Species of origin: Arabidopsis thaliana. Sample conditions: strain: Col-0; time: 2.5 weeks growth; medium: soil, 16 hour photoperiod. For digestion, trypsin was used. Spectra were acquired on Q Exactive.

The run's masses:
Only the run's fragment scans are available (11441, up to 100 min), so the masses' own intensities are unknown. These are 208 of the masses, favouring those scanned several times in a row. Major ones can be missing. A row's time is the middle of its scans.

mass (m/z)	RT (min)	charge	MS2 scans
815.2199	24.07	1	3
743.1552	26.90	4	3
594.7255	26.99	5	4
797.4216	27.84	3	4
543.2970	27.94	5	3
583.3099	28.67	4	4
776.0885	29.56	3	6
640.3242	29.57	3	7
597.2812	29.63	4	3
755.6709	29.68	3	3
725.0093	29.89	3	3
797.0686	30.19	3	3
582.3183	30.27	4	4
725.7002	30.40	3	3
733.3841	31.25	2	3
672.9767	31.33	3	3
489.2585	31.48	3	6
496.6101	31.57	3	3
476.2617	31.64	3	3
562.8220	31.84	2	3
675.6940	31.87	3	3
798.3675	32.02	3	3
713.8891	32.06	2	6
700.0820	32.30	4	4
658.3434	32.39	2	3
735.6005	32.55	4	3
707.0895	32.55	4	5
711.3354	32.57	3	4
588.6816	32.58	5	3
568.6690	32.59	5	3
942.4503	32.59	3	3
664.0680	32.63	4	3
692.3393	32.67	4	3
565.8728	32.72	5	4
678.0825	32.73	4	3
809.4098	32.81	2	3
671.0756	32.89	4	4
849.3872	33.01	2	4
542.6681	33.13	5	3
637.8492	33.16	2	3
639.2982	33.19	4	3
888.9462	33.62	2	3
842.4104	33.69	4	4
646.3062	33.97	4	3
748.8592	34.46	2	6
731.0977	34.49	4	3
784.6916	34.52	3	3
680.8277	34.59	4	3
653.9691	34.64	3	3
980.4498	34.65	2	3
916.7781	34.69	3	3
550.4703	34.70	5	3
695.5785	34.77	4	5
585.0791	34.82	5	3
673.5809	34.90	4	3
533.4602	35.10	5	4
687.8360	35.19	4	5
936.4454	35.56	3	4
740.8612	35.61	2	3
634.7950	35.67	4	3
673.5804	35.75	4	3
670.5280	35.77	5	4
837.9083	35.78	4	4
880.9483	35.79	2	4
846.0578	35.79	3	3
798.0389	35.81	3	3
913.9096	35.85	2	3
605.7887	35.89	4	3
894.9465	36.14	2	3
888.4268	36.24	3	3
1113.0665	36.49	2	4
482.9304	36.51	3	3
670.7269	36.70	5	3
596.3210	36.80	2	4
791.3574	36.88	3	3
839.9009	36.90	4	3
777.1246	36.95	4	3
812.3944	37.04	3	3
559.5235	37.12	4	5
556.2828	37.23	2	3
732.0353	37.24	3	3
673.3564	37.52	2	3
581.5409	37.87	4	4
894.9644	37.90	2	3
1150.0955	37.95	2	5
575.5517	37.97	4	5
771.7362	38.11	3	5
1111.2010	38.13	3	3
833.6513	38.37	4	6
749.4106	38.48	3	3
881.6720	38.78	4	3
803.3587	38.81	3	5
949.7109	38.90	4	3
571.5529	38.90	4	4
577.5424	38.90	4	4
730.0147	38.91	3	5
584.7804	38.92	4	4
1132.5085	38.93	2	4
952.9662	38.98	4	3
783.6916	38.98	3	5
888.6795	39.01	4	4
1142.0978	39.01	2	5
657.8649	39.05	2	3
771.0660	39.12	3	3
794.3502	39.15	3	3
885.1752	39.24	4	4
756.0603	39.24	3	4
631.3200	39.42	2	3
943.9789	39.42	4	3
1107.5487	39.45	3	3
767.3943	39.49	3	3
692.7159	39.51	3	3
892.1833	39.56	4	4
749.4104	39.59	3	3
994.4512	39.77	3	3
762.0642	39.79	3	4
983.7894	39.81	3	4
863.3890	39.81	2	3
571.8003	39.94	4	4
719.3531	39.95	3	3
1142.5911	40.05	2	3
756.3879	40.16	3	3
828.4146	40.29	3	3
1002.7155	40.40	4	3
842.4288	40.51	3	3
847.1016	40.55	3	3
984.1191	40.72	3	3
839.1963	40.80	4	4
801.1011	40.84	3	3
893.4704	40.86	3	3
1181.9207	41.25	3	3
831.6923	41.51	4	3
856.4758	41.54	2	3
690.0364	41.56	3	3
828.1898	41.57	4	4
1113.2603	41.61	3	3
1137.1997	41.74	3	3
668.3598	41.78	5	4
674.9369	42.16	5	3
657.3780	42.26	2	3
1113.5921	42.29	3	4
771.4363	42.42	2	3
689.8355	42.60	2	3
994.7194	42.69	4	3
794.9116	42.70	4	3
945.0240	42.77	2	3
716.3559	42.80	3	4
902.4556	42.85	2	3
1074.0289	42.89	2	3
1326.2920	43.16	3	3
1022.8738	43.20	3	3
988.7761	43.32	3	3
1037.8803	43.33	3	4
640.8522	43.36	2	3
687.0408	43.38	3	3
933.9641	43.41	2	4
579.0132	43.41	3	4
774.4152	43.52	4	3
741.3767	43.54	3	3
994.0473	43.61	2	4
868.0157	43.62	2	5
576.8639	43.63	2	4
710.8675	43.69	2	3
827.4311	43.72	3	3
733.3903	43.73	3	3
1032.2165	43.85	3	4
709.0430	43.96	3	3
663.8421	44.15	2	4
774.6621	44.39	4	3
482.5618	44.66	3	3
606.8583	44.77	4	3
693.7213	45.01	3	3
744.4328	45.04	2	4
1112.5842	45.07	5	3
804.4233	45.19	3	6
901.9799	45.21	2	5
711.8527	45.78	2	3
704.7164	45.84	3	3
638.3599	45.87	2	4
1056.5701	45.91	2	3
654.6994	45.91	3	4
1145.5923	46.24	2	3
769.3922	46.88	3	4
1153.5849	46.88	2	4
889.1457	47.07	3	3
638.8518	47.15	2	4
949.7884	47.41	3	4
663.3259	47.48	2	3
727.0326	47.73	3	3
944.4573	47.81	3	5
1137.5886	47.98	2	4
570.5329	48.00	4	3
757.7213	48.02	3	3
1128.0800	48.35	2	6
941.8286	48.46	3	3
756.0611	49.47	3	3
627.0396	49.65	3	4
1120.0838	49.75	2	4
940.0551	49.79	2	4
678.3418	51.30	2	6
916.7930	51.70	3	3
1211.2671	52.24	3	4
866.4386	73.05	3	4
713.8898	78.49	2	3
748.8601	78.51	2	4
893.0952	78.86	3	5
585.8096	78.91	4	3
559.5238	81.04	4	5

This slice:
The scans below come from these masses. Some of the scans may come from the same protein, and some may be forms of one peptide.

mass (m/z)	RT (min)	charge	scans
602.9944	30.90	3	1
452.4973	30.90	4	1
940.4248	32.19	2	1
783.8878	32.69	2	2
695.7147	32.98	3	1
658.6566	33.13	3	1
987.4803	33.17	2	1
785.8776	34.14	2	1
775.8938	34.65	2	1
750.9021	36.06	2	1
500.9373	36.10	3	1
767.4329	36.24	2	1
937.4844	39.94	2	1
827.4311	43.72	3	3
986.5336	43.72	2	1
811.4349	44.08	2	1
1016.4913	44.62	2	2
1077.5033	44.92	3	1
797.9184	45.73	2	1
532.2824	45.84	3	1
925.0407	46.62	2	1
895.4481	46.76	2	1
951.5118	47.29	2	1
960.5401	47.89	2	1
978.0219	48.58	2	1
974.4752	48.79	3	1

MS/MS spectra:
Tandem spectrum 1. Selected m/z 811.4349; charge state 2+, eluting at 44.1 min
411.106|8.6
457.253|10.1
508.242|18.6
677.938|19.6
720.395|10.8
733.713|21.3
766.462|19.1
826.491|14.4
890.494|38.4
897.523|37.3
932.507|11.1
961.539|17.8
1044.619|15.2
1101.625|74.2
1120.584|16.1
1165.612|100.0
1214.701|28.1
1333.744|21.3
Peaks accounted for:
ion	m/z
y3	508.242
y5	720.395
y7	890.494
y8	961.539
y10	1165.612
b5	457.253
y10-64	1101.625
Putative peptide: SAGQLGFAGILVWM[Oxidation]R
Estimated confidence: probable
Source protein: Alpha-glucan water dikinase 1, chloroplastic (GWD1, Q9SAC6)

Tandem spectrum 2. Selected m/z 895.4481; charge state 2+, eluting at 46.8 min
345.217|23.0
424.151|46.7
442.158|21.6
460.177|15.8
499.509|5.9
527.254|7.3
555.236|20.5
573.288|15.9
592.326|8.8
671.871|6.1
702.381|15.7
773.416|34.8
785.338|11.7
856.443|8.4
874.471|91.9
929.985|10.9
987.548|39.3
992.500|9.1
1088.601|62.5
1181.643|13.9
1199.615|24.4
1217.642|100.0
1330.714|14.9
Peaks accounted for:
ion	m/z
y6	702.381
y7	773.416
y8	874.471
y9	987.548
y10	1088.601
y11	1217.642
y12	1330.714
y11-18	1199.615
b5-18	442.158
b6-18	555.236
b8-18	785.338
Putative peptide: [Gln->pyro-Glu]-QSSSSIETLTAEIDGLR
Estimated confidence: probable
Source protein: COP1-interactive protein 1 (CIP1, F4JZY1)

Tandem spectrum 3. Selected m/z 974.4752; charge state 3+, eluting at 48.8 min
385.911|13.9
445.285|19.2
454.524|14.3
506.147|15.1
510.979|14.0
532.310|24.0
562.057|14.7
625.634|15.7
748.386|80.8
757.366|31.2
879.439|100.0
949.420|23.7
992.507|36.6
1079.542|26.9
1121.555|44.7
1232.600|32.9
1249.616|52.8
Peaks accounted for:
ion	m/z
y4	445.285
y5	532.310
y7	748.386
y8	879.439
y9	992.507
y10	1121.555
y11	1249.616
b7	757.366
y11-17	1232.600
Putative peptide: IAELSNEIQEAQNTMQELMSESGQLK
Estimated confidence: probable
Source protein: COP1-interactive protein 1 (CIP1, F4JZY1)

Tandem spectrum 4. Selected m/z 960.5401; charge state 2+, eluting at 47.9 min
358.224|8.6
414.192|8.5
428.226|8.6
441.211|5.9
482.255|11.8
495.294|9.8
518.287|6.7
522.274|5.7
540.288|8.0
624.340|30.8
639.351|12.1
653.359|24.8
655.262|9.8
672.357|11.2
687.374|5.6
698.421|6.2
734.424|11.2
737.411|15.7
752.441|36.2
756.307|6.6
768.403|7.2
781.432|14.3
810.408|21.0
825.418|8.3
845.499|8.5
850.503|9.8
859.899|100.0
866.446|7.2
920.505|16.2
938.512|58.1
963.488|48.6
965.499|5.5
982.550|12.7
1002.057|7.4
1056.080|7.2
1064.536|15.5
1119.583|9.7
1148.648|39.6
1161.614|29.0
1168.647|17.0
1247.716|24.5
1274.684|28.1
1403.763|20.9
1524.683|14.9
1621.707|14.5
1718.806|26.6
Peaks accounted for: none made
Putative peptide: unassigned

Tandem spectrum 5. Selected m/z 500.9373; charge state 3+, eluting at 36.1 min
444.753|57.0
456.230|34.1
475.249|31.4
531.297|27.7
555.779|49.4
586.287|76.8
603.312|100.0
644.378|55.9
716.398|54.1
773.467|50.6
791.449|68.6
Peaks accounted for:
ion	m/z
y4	475.249
y5	603.312
y6	716.398
y5-17	586.287
Putative peptide: ILDISNEIQEAQK
Estimated confidence: probable
Source protein: COP1-interactive protein 1 (CIP1, F4JZY1)

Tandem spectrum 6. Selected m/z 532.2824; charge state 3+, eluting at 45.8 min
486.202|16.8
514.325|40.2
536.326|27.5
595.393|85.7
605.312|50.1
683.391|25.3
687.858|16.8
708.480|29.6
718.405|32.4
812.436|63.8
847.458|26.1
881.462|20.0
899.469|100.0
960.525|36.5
Peaks accounted for:
ion	m/z
y5	605.312
y6	718.405
y7	847.458
y8	960.525
Putative peptide: SLSSM[Oxidation]ILEITDELK
Estimated confidence: probable
Source protein: COP1-interactive protein 1 (CIP1, F4JZY1)

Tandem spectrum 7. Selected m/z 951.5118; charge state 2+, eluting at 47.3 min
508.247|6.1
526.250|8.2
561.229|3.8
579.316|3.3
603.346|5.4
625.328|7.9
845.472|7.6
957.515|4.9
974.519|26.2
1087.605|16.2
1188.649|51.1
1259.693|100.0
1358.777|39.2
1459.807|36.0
Peaks accounted for:
ion	m/z
y5	603.346
y7	845.472
y8	974.519
y9	1087.605
y10	1188.649
y11	1259.693
y12	1358.777
y13	1459.807
b5-18	526.250
b6-18	625.328
Putative peptide: ELEATVATLELELESVR
Estimated confidence: secure
Source protein: COP1-interactive protein 1 (CIP1, F4JZY1)

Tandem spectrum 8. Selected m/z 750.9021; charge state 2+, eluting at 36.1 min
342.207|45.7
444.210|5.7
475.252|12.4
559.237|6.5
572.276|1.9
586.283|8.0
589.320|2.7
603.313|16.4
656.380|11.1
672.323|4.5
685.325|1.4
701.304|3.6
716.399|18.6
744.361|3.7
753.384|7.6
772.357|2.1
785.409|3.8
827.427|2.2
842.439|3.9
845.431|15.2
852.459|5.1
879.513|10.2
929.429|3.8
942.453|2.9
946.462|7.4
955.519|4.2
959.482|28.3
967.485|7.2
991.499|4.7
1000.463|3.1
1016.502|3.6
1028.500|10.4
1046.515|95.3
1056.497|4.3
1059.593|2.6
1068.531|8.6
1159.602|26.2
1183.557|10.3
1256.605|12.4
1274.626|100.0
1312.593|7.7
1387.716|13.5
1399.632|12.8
Same neutral mass as scan 5, at another charge and at about the same time. Shared peaks include that scan's y4, y5 and y6.
Peaks accounted for:
ion	m/z
y4	475.252
y5	603.313
y6	716.399
y7	845.431
y8	959.482
y9	1046.515
y10	1159.602
y11	1274.626
y12	1387.716
b3	342.207
b7	785.409
y5-17	586.283
y7-18	827.427
y8-17	942.453
y9-18	1028.500
y11-18	1256.605
internal-ISNE	444.210
Putative peptide: ILDISNEIQEAQK
Estimated confidence: secure
Source protein: COP1-interactive protein 1 (CIP1, F4JZY1)

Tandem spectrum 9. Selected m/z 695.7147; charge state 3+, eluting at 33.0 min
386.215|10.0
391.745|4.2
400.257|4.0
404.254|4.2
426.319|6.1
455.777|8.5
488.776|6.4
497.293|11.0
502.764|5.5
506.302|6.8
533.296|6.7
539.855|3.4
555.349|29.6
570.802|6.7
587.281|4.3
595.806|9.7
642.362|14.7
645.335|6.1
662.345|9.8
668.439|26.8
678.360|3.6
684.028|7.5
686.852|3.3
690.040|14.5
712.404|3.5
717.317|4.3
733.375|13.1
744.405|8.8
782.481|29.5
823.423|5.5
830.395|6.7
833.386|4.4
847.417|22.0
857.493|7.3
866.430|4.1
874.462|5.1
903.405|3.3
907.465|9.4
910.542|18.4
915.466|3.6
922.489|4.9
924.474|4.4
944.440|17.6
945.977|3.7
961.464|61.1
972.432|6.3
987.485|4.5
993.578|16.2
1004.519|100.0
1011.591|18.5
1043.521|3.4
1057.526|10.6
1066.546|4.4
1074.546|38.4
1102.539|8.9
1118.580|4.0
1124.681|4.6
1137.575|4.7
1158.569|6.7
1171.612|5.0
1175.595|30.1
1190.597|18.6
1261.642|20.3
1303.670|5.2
Peaks accounted for:
ion	m/z
y3	404.254
y4	533.296
y5	662.345
y6	733.375
y7	847.417
y8	961.464
y9	1074.546
y10	1175.595
y11	1303.670
y16^2	915.466
b5	555.349
b6	668.439
b7	782.481
b7^2	391.745
b8	910.542
b8^2	455.777
b9	1011.591
b9^2	506.302
b10	1124.681
b13^2	712.404
y7-17	830.395
y8-17	944.440
y9-17	1057.526
y10-17	1158.569
b9-18	993.578
b9-18^2	497.293
precursor-17^3	690.040
Putative peptide: K[Methyl]LVAELNQTLNNAEEEKK
Estimated confidence: uncertain
Close rivals: KLVAE[Methyl]LNQTLNNAEEEKK (uncertain)
Source protein: COP1-interactive protein 1 (CIP1, F4JZY1)

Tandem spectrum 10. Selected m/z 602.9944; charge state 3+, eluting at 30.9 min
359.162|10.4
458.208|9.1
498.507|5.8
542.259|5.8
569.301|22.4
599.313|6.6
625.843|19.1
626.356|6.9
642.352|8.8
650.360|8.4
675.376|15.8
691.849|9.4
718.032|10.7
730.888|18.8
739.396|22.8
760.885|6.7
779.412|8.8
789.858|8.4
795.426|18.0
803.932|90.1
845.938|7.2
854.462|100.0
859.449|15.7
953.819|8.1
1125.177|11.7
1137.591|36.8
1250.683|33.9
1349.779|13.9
Peaks accounted for:
ion	m/z
y5	650.360
y6	779.412
y9	1137.591
y9^2	569.301
y10	1250.683
y10^2	625.843
y11^2	675.376
y12^2	739.396
y13^2	803.932
y14^2	854.462
y12-17^2	730.888
y13-17^2	795.426
y14-17^2	845.938
Putative peptide: VTEQVLTEKEEAFRK
Estimated confidence: secure
Source protein: COP1-interactive protein 1 (CIP1, F4JZY1)

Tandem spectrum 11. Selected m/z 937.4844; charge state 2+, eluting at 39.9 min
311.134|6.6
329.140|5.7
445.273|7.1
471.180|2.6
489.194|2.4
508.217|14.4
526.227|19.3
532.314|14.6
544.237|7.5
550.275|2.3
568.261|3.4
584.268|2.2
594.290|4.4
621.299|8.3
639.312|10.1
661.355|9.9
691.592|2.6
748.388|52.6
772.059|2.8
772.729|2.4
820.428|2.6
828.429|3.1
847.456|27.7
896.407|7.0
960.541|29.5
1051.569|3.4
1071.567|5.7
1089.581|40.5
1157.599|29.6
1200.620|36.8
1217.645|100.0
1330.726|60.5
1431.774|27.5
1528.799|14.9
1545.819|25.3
Peaks accounted for:
ion	m/z
y5	532.314
y6	661.355
y7	748.388
y8	847.456
y9	960.541
y10	1089.581
y11	1217.645
y12	1330.726
y13	1431.774
y14	1545.819
b5	544.237
y10-18	1071.567
y11-17	1200.620
y14-17	1528.799
b3-18	311.134
b5-18	526.227
b6-18	639.312
b8-18	896.407
Putative peptide: EAQNTIQELVSESGQLK
Estimated confidence: secure
Source protein: COP1-interactive protein 1 (CIP1, F4JZY1)

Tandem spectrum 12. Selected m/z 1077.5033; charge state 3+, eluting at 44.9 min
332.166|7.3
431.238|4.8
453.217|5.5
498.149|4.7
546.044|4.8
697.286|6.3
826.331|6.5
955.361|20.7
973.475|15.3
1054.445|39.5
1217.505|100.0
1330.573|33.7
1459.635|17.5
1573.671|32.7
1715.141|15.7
Peaks accounted for:
ion	m/z
y3	453.217
y5	697.286
y6	826.331
y7	955.361
y8	1054.445
y9	1217.505
y10	1330.573
y11	1459.635
y12	1573.671
b3	332.166
b4	431.238
b9	973.475
Putative peptide: M[Oxidation]IAVQSNNVSAVNEALNEIYVEEEDYDR
Estimated confidence: probable
Source protein: Clathrin heavy chain 2 (CHC2, Q0WLB5)

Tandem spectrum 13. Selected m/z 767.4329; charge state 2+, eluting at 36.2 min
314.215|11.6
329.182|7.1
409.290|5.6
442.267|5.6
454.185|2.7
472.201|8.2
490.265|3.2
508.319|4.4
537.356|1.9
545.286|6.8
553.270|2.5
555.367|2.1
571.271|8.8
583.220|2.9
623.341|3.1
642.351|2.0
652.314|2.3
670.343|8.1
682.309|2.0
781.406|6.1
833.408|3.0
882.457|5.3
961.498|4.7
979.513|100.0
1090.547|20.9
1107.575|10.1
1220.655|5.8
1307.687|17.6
Peaks accounted for:
ion	m/z
y4	508.319
y5	623.341
y7	781.406
y8	882.457
y9	979.513
y9^2	490.265
y10	1107.575
y11	1220.655
y12	1307.687
y9-18	961.498
y10-17	1090.547
y10-18^2	545.286
internal-SLQ	329.182
internal-LSLQ	442.267
internal-PTSADV	571.271
Putative peptide: LLSLQPTSADVVYK
Estimated confidence: secure
Source protein: Alpha-glucan water dikinase 1, chloroplastic (GWD1, Q9SAC6)

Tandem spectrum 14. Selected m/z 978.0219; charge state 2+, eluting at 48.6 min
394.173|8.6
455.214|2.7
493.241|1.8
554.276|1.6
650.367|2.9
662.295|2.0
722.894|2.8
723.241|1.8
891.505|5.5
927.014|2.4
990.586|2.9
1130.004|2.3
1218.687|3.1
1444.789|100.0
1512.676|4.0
Peaks accounted for:
ion	m/z
y5	650.367
y7	891.505
y8	990.586
y10	1218.687
y12	1444.789
y12^2	722.894
b4-18	394.173
b5-18	493.241
internal-PEDL	455.214
Putative peptide: [Gln->pyro-Glu]-QNVSVPEDLVQIQAYLR
Estimated confidence: probable
Source protein: Alpha-glucan water dikinase 1, chloroplastic (GWD1, Q9SAC6)

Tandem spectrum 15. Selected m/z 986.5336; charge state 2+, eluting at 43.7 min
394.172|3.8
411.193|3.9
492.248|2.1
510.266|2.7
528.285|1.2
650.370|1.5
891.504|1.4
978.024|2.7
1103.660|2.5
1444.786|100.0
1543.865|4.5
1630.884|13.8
Against scan 14, this peptide measures about 17.02 Da heavier. Shared peaks include scan 14's y5, y7 and y12.
Peaks accounted for:
ion	m/z
y5	650.370
y7	891.504
y9	1103.660
y12	1444.786
y13	1543.865
y14	1630.884
b5	528.285
b4-18	411.193
b5-18	510.266
precursor-17^2	978.024
Putative peptide: QNVSVPEDLVQIQAYLR
Estimated confidence: probable
Source protein: Alpha-glucan water dikinase 1, chloroplastic (GWD1, Q9SAC6)

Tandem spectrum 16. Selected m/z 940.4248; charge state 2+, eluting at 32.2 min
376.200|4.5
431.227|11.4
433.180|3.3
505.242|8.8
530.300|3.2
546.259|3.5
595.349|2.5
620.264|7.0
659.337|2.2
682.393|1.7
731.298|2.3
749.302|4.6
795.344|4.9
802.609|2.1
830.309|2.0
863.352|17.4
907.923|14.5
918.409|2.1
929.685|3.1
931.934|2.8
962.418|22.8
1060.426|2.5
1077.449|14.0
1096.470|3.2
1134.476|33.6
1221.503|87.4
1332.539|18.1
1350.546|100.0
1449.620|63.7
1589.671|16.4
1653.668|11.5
Peaks accounted for:
ion	m/z
y3	376.200
y4	505.242
y5	620.264
y6	749.302
y7	863.352
y8	962.418
y9	1077.449
y10	1134.476
y11	1221.503
y12	1350.546
y13	1449.620
y15	1653.668
b4	431.227
b5	530.300
b6	659.337
b9	918.409
y6-18	731.298
y9-17	1060.426
y12-18	1332.539
y15-64	1589.671
b6-64	595.349
Putative peptide: ILGM[Oxidation]VESGDVNEDESNR
Estimated confidence: secure
Source protein: COP1-interactive protein 1 (CIP1, F4JZY1)

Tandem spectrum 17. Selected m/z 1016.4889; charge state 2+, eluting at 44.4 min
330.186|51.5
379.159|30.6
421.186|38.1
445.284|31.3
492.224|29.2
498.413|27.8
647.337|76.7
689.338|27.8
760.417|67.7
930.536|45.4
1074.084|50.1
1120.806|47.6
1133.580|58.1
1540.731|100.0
Peaks accounted for:
ion	m/z
y4	445.284
y6	647.337
y7	760.417
y9	930.536
y14	1540.731
b3	421.186
b4	492.224
Putative peptide: IC[Carbamidomethyl]FATC[Carbamidomethyl]FDSGILSDLQGK
Estimated confidence: probable
Source protein: Alpha-glucan water dikinase 1, chloroplastic (GWD1, Q9SAC6)

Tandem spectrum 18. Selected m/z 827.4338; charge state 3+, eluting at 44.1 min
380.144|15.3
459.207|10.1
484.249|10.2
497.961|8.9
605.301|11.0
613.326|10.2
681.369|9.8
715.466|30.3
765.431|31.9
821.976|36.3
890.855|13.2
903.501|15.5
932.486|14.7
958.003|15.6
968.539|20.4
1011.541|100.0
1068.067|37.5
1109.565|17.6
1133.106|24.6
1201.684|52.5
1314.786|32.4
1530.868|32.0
Peaks accounted for:
ion	m/z
y10	1201.684
y11	1314.786
y13^2	765.431
y14^2	821.976
y15^2	903.501
y17^2	1011.541
y18^2	1068.067
b4	459.207
internal-SEY	380.144
Putative peptide: SEEISEYLSQITNLKEEIINK
Estimated confidence: probable
Source protein: COP1-interactive protein 1 (CIP1, F4JZY1)

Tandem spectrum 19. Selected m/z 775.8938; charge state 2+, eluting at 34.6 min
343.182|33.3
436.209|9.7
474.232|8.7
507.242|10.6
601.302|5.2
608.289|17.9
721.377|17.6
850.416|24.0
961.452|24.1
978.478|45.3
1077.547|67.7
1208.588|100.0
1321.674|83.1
Peaks accounted for:
ion	m/z
y4	436.209
y5	507.242
y6	608.289
y7	721.377
y8	850.416
y9	978.478
y10	1077.547
y11	1208.588
y12	1321.674
y9-17	961.452
Putative peptide: TQIMVQELTADSSK
Estimated confidence: secure
Source protein: COP1-interactive protein 1 (CIP1, F4JZY1)

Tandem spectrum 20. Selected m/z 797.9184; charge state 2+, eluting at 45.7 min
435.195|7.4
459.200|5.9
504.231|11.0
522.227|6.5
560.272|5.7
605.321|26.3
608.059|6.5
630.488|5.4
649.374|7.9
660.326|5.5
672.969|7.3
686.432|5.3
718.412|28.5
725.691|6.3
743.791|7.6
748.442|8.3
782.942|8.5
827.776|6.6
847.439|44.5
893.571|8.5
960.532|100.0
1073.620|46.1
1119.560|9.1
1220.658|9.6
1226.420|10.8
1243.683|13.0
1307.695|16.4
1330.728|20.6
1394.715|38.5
The same neutral mass as scan 6, at another charge and at about the same time. Recurring here: scan 6's y5, y6, y7 and y8.
Peaks accounted for:
ion	m/z
y5	605.321
y6	718.412
y7	847.439
y8	960.532
y9	1073.620
y10	1220.658
y11	1307.695
y12	1394.715
b5	522.227
y12-64	1330.728
internal-LSSM[Oxidation]	435.195
Putative peptide: SLSSM[Oxidation]ILEITDELK
Estimated confidence: secure
Source protein: COP1-interactive protein 1 (CIP1, F4JZY1)

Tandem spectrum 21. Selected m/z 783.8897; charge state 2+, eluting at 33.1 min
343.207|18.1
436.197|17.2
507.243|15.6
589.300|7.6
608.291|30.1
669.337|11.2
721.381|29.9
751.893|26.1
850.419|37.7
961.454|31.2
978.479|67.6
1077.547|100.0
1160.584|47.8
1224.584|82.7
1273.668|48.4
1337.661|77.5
Relative to scan 19, this peptide measures about 15.99 Da heavier. The peaks in common include that scan's y5, y6, y7, y8, y9 and y10. Shifted by that mass: that scan's y11 to 1224.584, y12 to 1337.661.
Peaks accounted for:
ion	m/z
y5	507.243
y6	608.291
y7	721.381
y8	850.419
y9	978.479
y10	1077.547
y11	1224.584
y12	1337.661
y12^2	669.337
b5	589.300
y9-17	961.454
y11-64	1160.584
y12-64	1273.668
precursor-64^2	751.893
Putative peptide: TQIM[Oxidation]VQELTADSSK
Estimated confidence: secure
Source protein: COP1-interactive protein 1 (CIP1, F4JZY1)

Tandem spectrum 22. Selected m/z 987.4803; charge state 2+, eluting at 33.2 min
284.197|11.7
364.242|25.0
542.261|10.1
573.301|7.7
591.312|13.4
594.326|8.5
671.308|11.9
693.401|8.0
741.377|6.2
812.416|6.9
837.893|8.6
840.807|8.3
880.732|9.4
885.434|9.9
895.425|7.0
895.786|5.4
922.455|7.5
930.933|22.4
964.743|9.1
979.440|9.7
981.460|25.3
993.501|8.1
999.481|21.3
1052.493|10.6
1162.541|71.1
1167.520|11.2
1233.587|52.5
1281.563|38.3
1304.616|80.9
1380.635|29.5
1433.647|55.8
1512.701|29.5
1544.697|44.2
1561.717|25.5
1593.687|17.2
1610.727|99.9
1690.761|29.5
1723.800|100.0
Peaks accounted for:
ion	m/z
y4	542.261
y5	671.308
y7	885.434
y8	999.481
y9	1162.541
y10	1233.587
y11	1304.616
y12	1433.647
y15^2	895.425
b3	284.197
b7	741.377
b8	812.416
b14	1561.717
b15	1690.761
y8-18	981.460
b14-17	1544.697
Putative peptide: ALVEQEAAYNTLEEEHK
Estimated confidence: secure
Source protein: COP1-interactive protein 1 (CIP1, F4JZY1)

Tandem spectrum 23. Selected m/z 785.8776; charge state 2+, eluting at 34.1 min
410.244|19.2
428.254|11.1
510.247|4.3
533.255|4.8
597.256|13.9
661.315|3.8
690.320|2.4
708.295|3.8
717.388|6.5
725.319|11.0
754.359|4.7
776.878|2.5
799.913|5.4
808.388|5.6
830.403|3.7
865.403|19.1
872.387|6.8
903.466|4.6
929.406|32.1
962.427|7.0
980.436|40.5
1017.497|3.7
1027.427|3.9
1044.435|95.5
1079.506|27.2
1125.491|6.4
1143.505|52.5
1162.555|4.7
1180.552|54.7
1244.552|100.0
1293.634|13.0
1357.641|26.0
Peaks accounted for:
ion	m/z
y5	597.256
y6	725.319
y7	872.387
y8	929.406
y9	1044.435
y10	1143.505
y11	1244.552
y12	1357.641
b4	428.254
y6-64	661.315
y6-17	708.295
y7-64	808.388
y9-64	980.436
y10-64	1079.506
y10-18	1125.491
y11-64	1180.552
y12-64	1293.634
b4-18	410.244
precursor-18^2	776.878
Putative peptide: VNITVDGFQSM[Oxidation]SEK
Estimated confidence: secure
Source protein: COP1-interactive protein 1 (CIP1, F4JZY1)

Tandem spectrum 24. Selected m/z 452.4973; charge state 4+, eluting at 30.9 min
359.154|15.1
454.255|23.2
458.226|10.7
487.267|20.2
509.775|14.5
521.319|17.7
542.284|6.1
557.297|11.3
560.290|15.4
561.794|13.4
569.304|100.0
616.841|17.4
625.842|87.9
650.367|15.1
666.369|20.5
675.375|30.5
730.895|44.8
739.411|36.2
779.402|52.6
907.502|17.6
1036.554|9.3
The same neutral mass as scan 10, in a different charge state and at about the same time. The peaks in common include that scan's y5, y6, y9^2, y10^2, y11^2 and y12^2.
Peaks accounted for:
ion	m/z
y4	521.319
y5	650.367
y6	779.402
y7	907.502
y7^2	454.255
y8	1036.554
y9^2	569.304
y10^2	625.842
y11^2	675.375
y12^2	739.411
b4	458.226
b5	557.297
y8-18^2	509.775
y9-18^2	560.290
y10-18^2	616.841
y11-18^2	666.369
y12-17^2	730.895
internal-TEQ	359.154
Putative peptide: VTEQVLTEKEEAFRK
Estimated confidence: secure
Source protein: COP1-interactive protein 1 (CIP1, F4JZY1)

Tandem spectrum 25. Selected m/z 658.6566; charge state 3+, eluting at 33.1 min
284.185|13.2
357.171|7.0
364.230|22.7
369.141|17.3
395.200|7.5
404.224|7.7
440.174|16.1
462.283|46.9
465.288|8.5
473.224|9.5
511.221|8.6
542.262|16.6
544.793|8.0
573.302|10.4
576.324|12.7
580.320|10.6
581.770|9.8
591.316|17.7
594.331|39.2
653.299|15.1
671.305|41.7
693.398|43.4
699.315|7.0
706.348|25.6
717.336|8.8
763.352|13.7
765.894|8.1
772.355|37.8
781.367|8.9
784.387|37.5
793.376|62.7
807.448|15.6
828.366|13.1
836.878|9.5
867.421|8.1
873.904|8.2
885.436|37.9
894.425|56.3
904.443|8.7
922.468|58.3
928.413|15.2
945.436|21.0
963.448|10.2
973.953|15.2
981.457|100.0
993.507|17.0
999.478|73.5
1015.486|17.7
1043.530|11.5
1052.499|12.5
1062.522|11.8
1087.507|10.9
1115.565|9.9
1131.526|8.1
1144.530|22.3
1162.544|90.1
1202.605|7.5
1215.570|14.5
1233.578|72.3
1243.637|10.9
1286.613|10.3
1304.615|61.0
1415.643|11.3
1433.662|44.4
Same neutral mass as scan 22, at another charge and at about the same time. Recurring here: that scan's y4, y5, y7, y8, y9, y10, y11 and y12.
Peaks accounted for:
ion	m/z
y4	542.262
y5	671.305
y6	784.387
y7	885.436
y8	999.478
y9	1162.544
y9^2	581.770
y10	1233.578
y11	1304.615
y12	1433.662
y12^2	717.336
y13^2	781.367
y3-18	395.200
y5-18	653.299
y7-18	867.421
y8-18	981.457
y9-18	1144.530
y10-18	1215.570
y12-18	1415.643
y13-18^2	772.355
y14-18^2	836.878
internal-TLEE	473.224
Putative peptide: ALVEQEAAYNTLEEEHK
Estimated confidence: secure
Source protein: COP1-interactive protein 1 (CIP1, F4JZY1)
Probably co-isolated: IHITEVNDASTSDEPFAK [z=3] - b4 465.288, y5 591.316, b5 594.331, b6 693.398, y6 706.348, y7 793.376, y8 894.425, b8 922.468, b9 993.507, y10 1052.499

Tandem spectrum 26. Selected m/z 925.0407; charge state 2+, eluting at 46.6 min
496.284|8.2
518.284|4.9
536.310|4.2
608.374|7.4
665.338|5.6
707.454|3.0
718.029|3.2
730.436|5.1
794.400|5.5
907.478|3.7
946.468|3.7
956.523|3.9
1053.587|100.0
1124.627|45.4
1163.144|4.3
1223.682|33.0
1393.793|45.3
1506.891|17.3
Peaks accounted for:
ion	m/z
y4	518.284
y6	730.436
y8	956.523
y9	1053.587
y10	1124.627
y11	1223.682
y13	1393.793
y14	1506.891
b5-17	496.284
b6-18	608.374
b7-18	707.454
internal-PPELV	536.310
Putative peptide: QTLLGLVAPPELVEELK
Estimated confidence: secure
Source protein: Alpha-glucan water dikinase 1, chloroplastic (GWD1, Q9SAC6)

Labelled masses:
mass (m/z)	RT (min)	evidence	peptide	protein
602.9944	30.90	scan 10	VTEQVLTEKEEAFRK	CIP1
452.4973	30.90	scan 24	VTEQVLTEKEEAFRK	CIP1
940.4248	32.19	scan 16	ILGM[Oxidation]VESGDVNEDESNR	CIP1
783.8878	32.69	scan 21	TQIM[Oxidation]VQELTADSSK	CIP1
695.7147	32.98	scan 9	K[Methyl]LVAELNQTLNNAEEEKK (site uncertain)	CIP1
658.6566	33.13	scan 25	ALVEQEAAYNTLEEEHK	CIP1
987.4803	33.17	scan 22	ALVEQEAAYNTLEEEHK	CIP1
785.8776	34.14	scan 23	VNITVDGFQSM[Oxidation]SEK	CIP1
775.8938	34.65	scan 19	TQIMVQELTADSSK	CIP1
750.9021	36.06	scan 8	ILDISNEIQEAQK	CIP1
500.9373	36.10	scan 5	ILDISNEIQEAQK	CIP1
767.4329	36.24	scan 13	LLSLQPTSADVVYK	GWD1
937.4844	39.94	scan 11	EAQNTIQELVSESGQLK	CIP1
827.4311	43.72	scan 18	SEEISEYLSQITNLKEEIINK	CIP1
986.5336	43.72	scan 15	QNVSVPEDLVQIQAYLR	GWD1
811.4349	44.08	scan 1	SAGQLGFAGILVWM[Oxidation]R	GWD1
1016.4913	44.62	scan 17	IC[Carbamidomethyl]FATC[Carbamidomethyl]FDSGILSDLQGK	GWD1
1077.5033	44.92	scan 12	M[Oxidation]IAVQSNNVSAVNEALNEIYVEEEDYDR	CHC2
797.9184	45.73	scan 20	SLSSM[Oxidation]ILEITDELK	CIP1
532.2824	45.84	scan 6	SLSSM[Oxidation]ILEITDELK	CIP1
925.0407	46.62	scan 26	QTLLGLVAPPELVEELK	GWD1
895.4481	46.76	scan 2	[Gln->pyro-Glu]-QSSSSIETLTAEIDGLR	CIP1
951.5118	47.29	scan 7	ELEATVATLELELESVR	CIP1
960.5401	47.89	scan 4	unknown	-
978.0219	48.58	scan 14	[Gln->pyro-Glu]-QNVSVPEDLVQIQAYLR	GWD1
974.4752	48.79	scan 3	IAELSNEIQEAQNTMQELMSESGQLK	CIP1

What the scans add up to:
- Scans 1, 13, 14, 15, 17 and 26: 5 peptides of Alpha-glucan water dikinase 1, chloroplastic (GWD1, Q9SAC6). These scans cover residues 207-223, 528-542, 1014-1031, 1035-1048 and 1160-1176 of its 1399 residues.
- Scans 2, 3, 5, 6, 7, 8, 9, 10, 11, 16, 18, 19, 20, 21, 22, 23, 24 and 25: 13 peptides of COP1-interactive protein 1 (CIP1, F4JZY1). These scans cover residues 40-56, 384-409, 537-554, 569-585, 715-727, 798-811, 989-1002, 1030-1046, 1104-1120, 1180-1200, 1308-1324, 1409-1423 and 1457-1470 of its 1586 residues.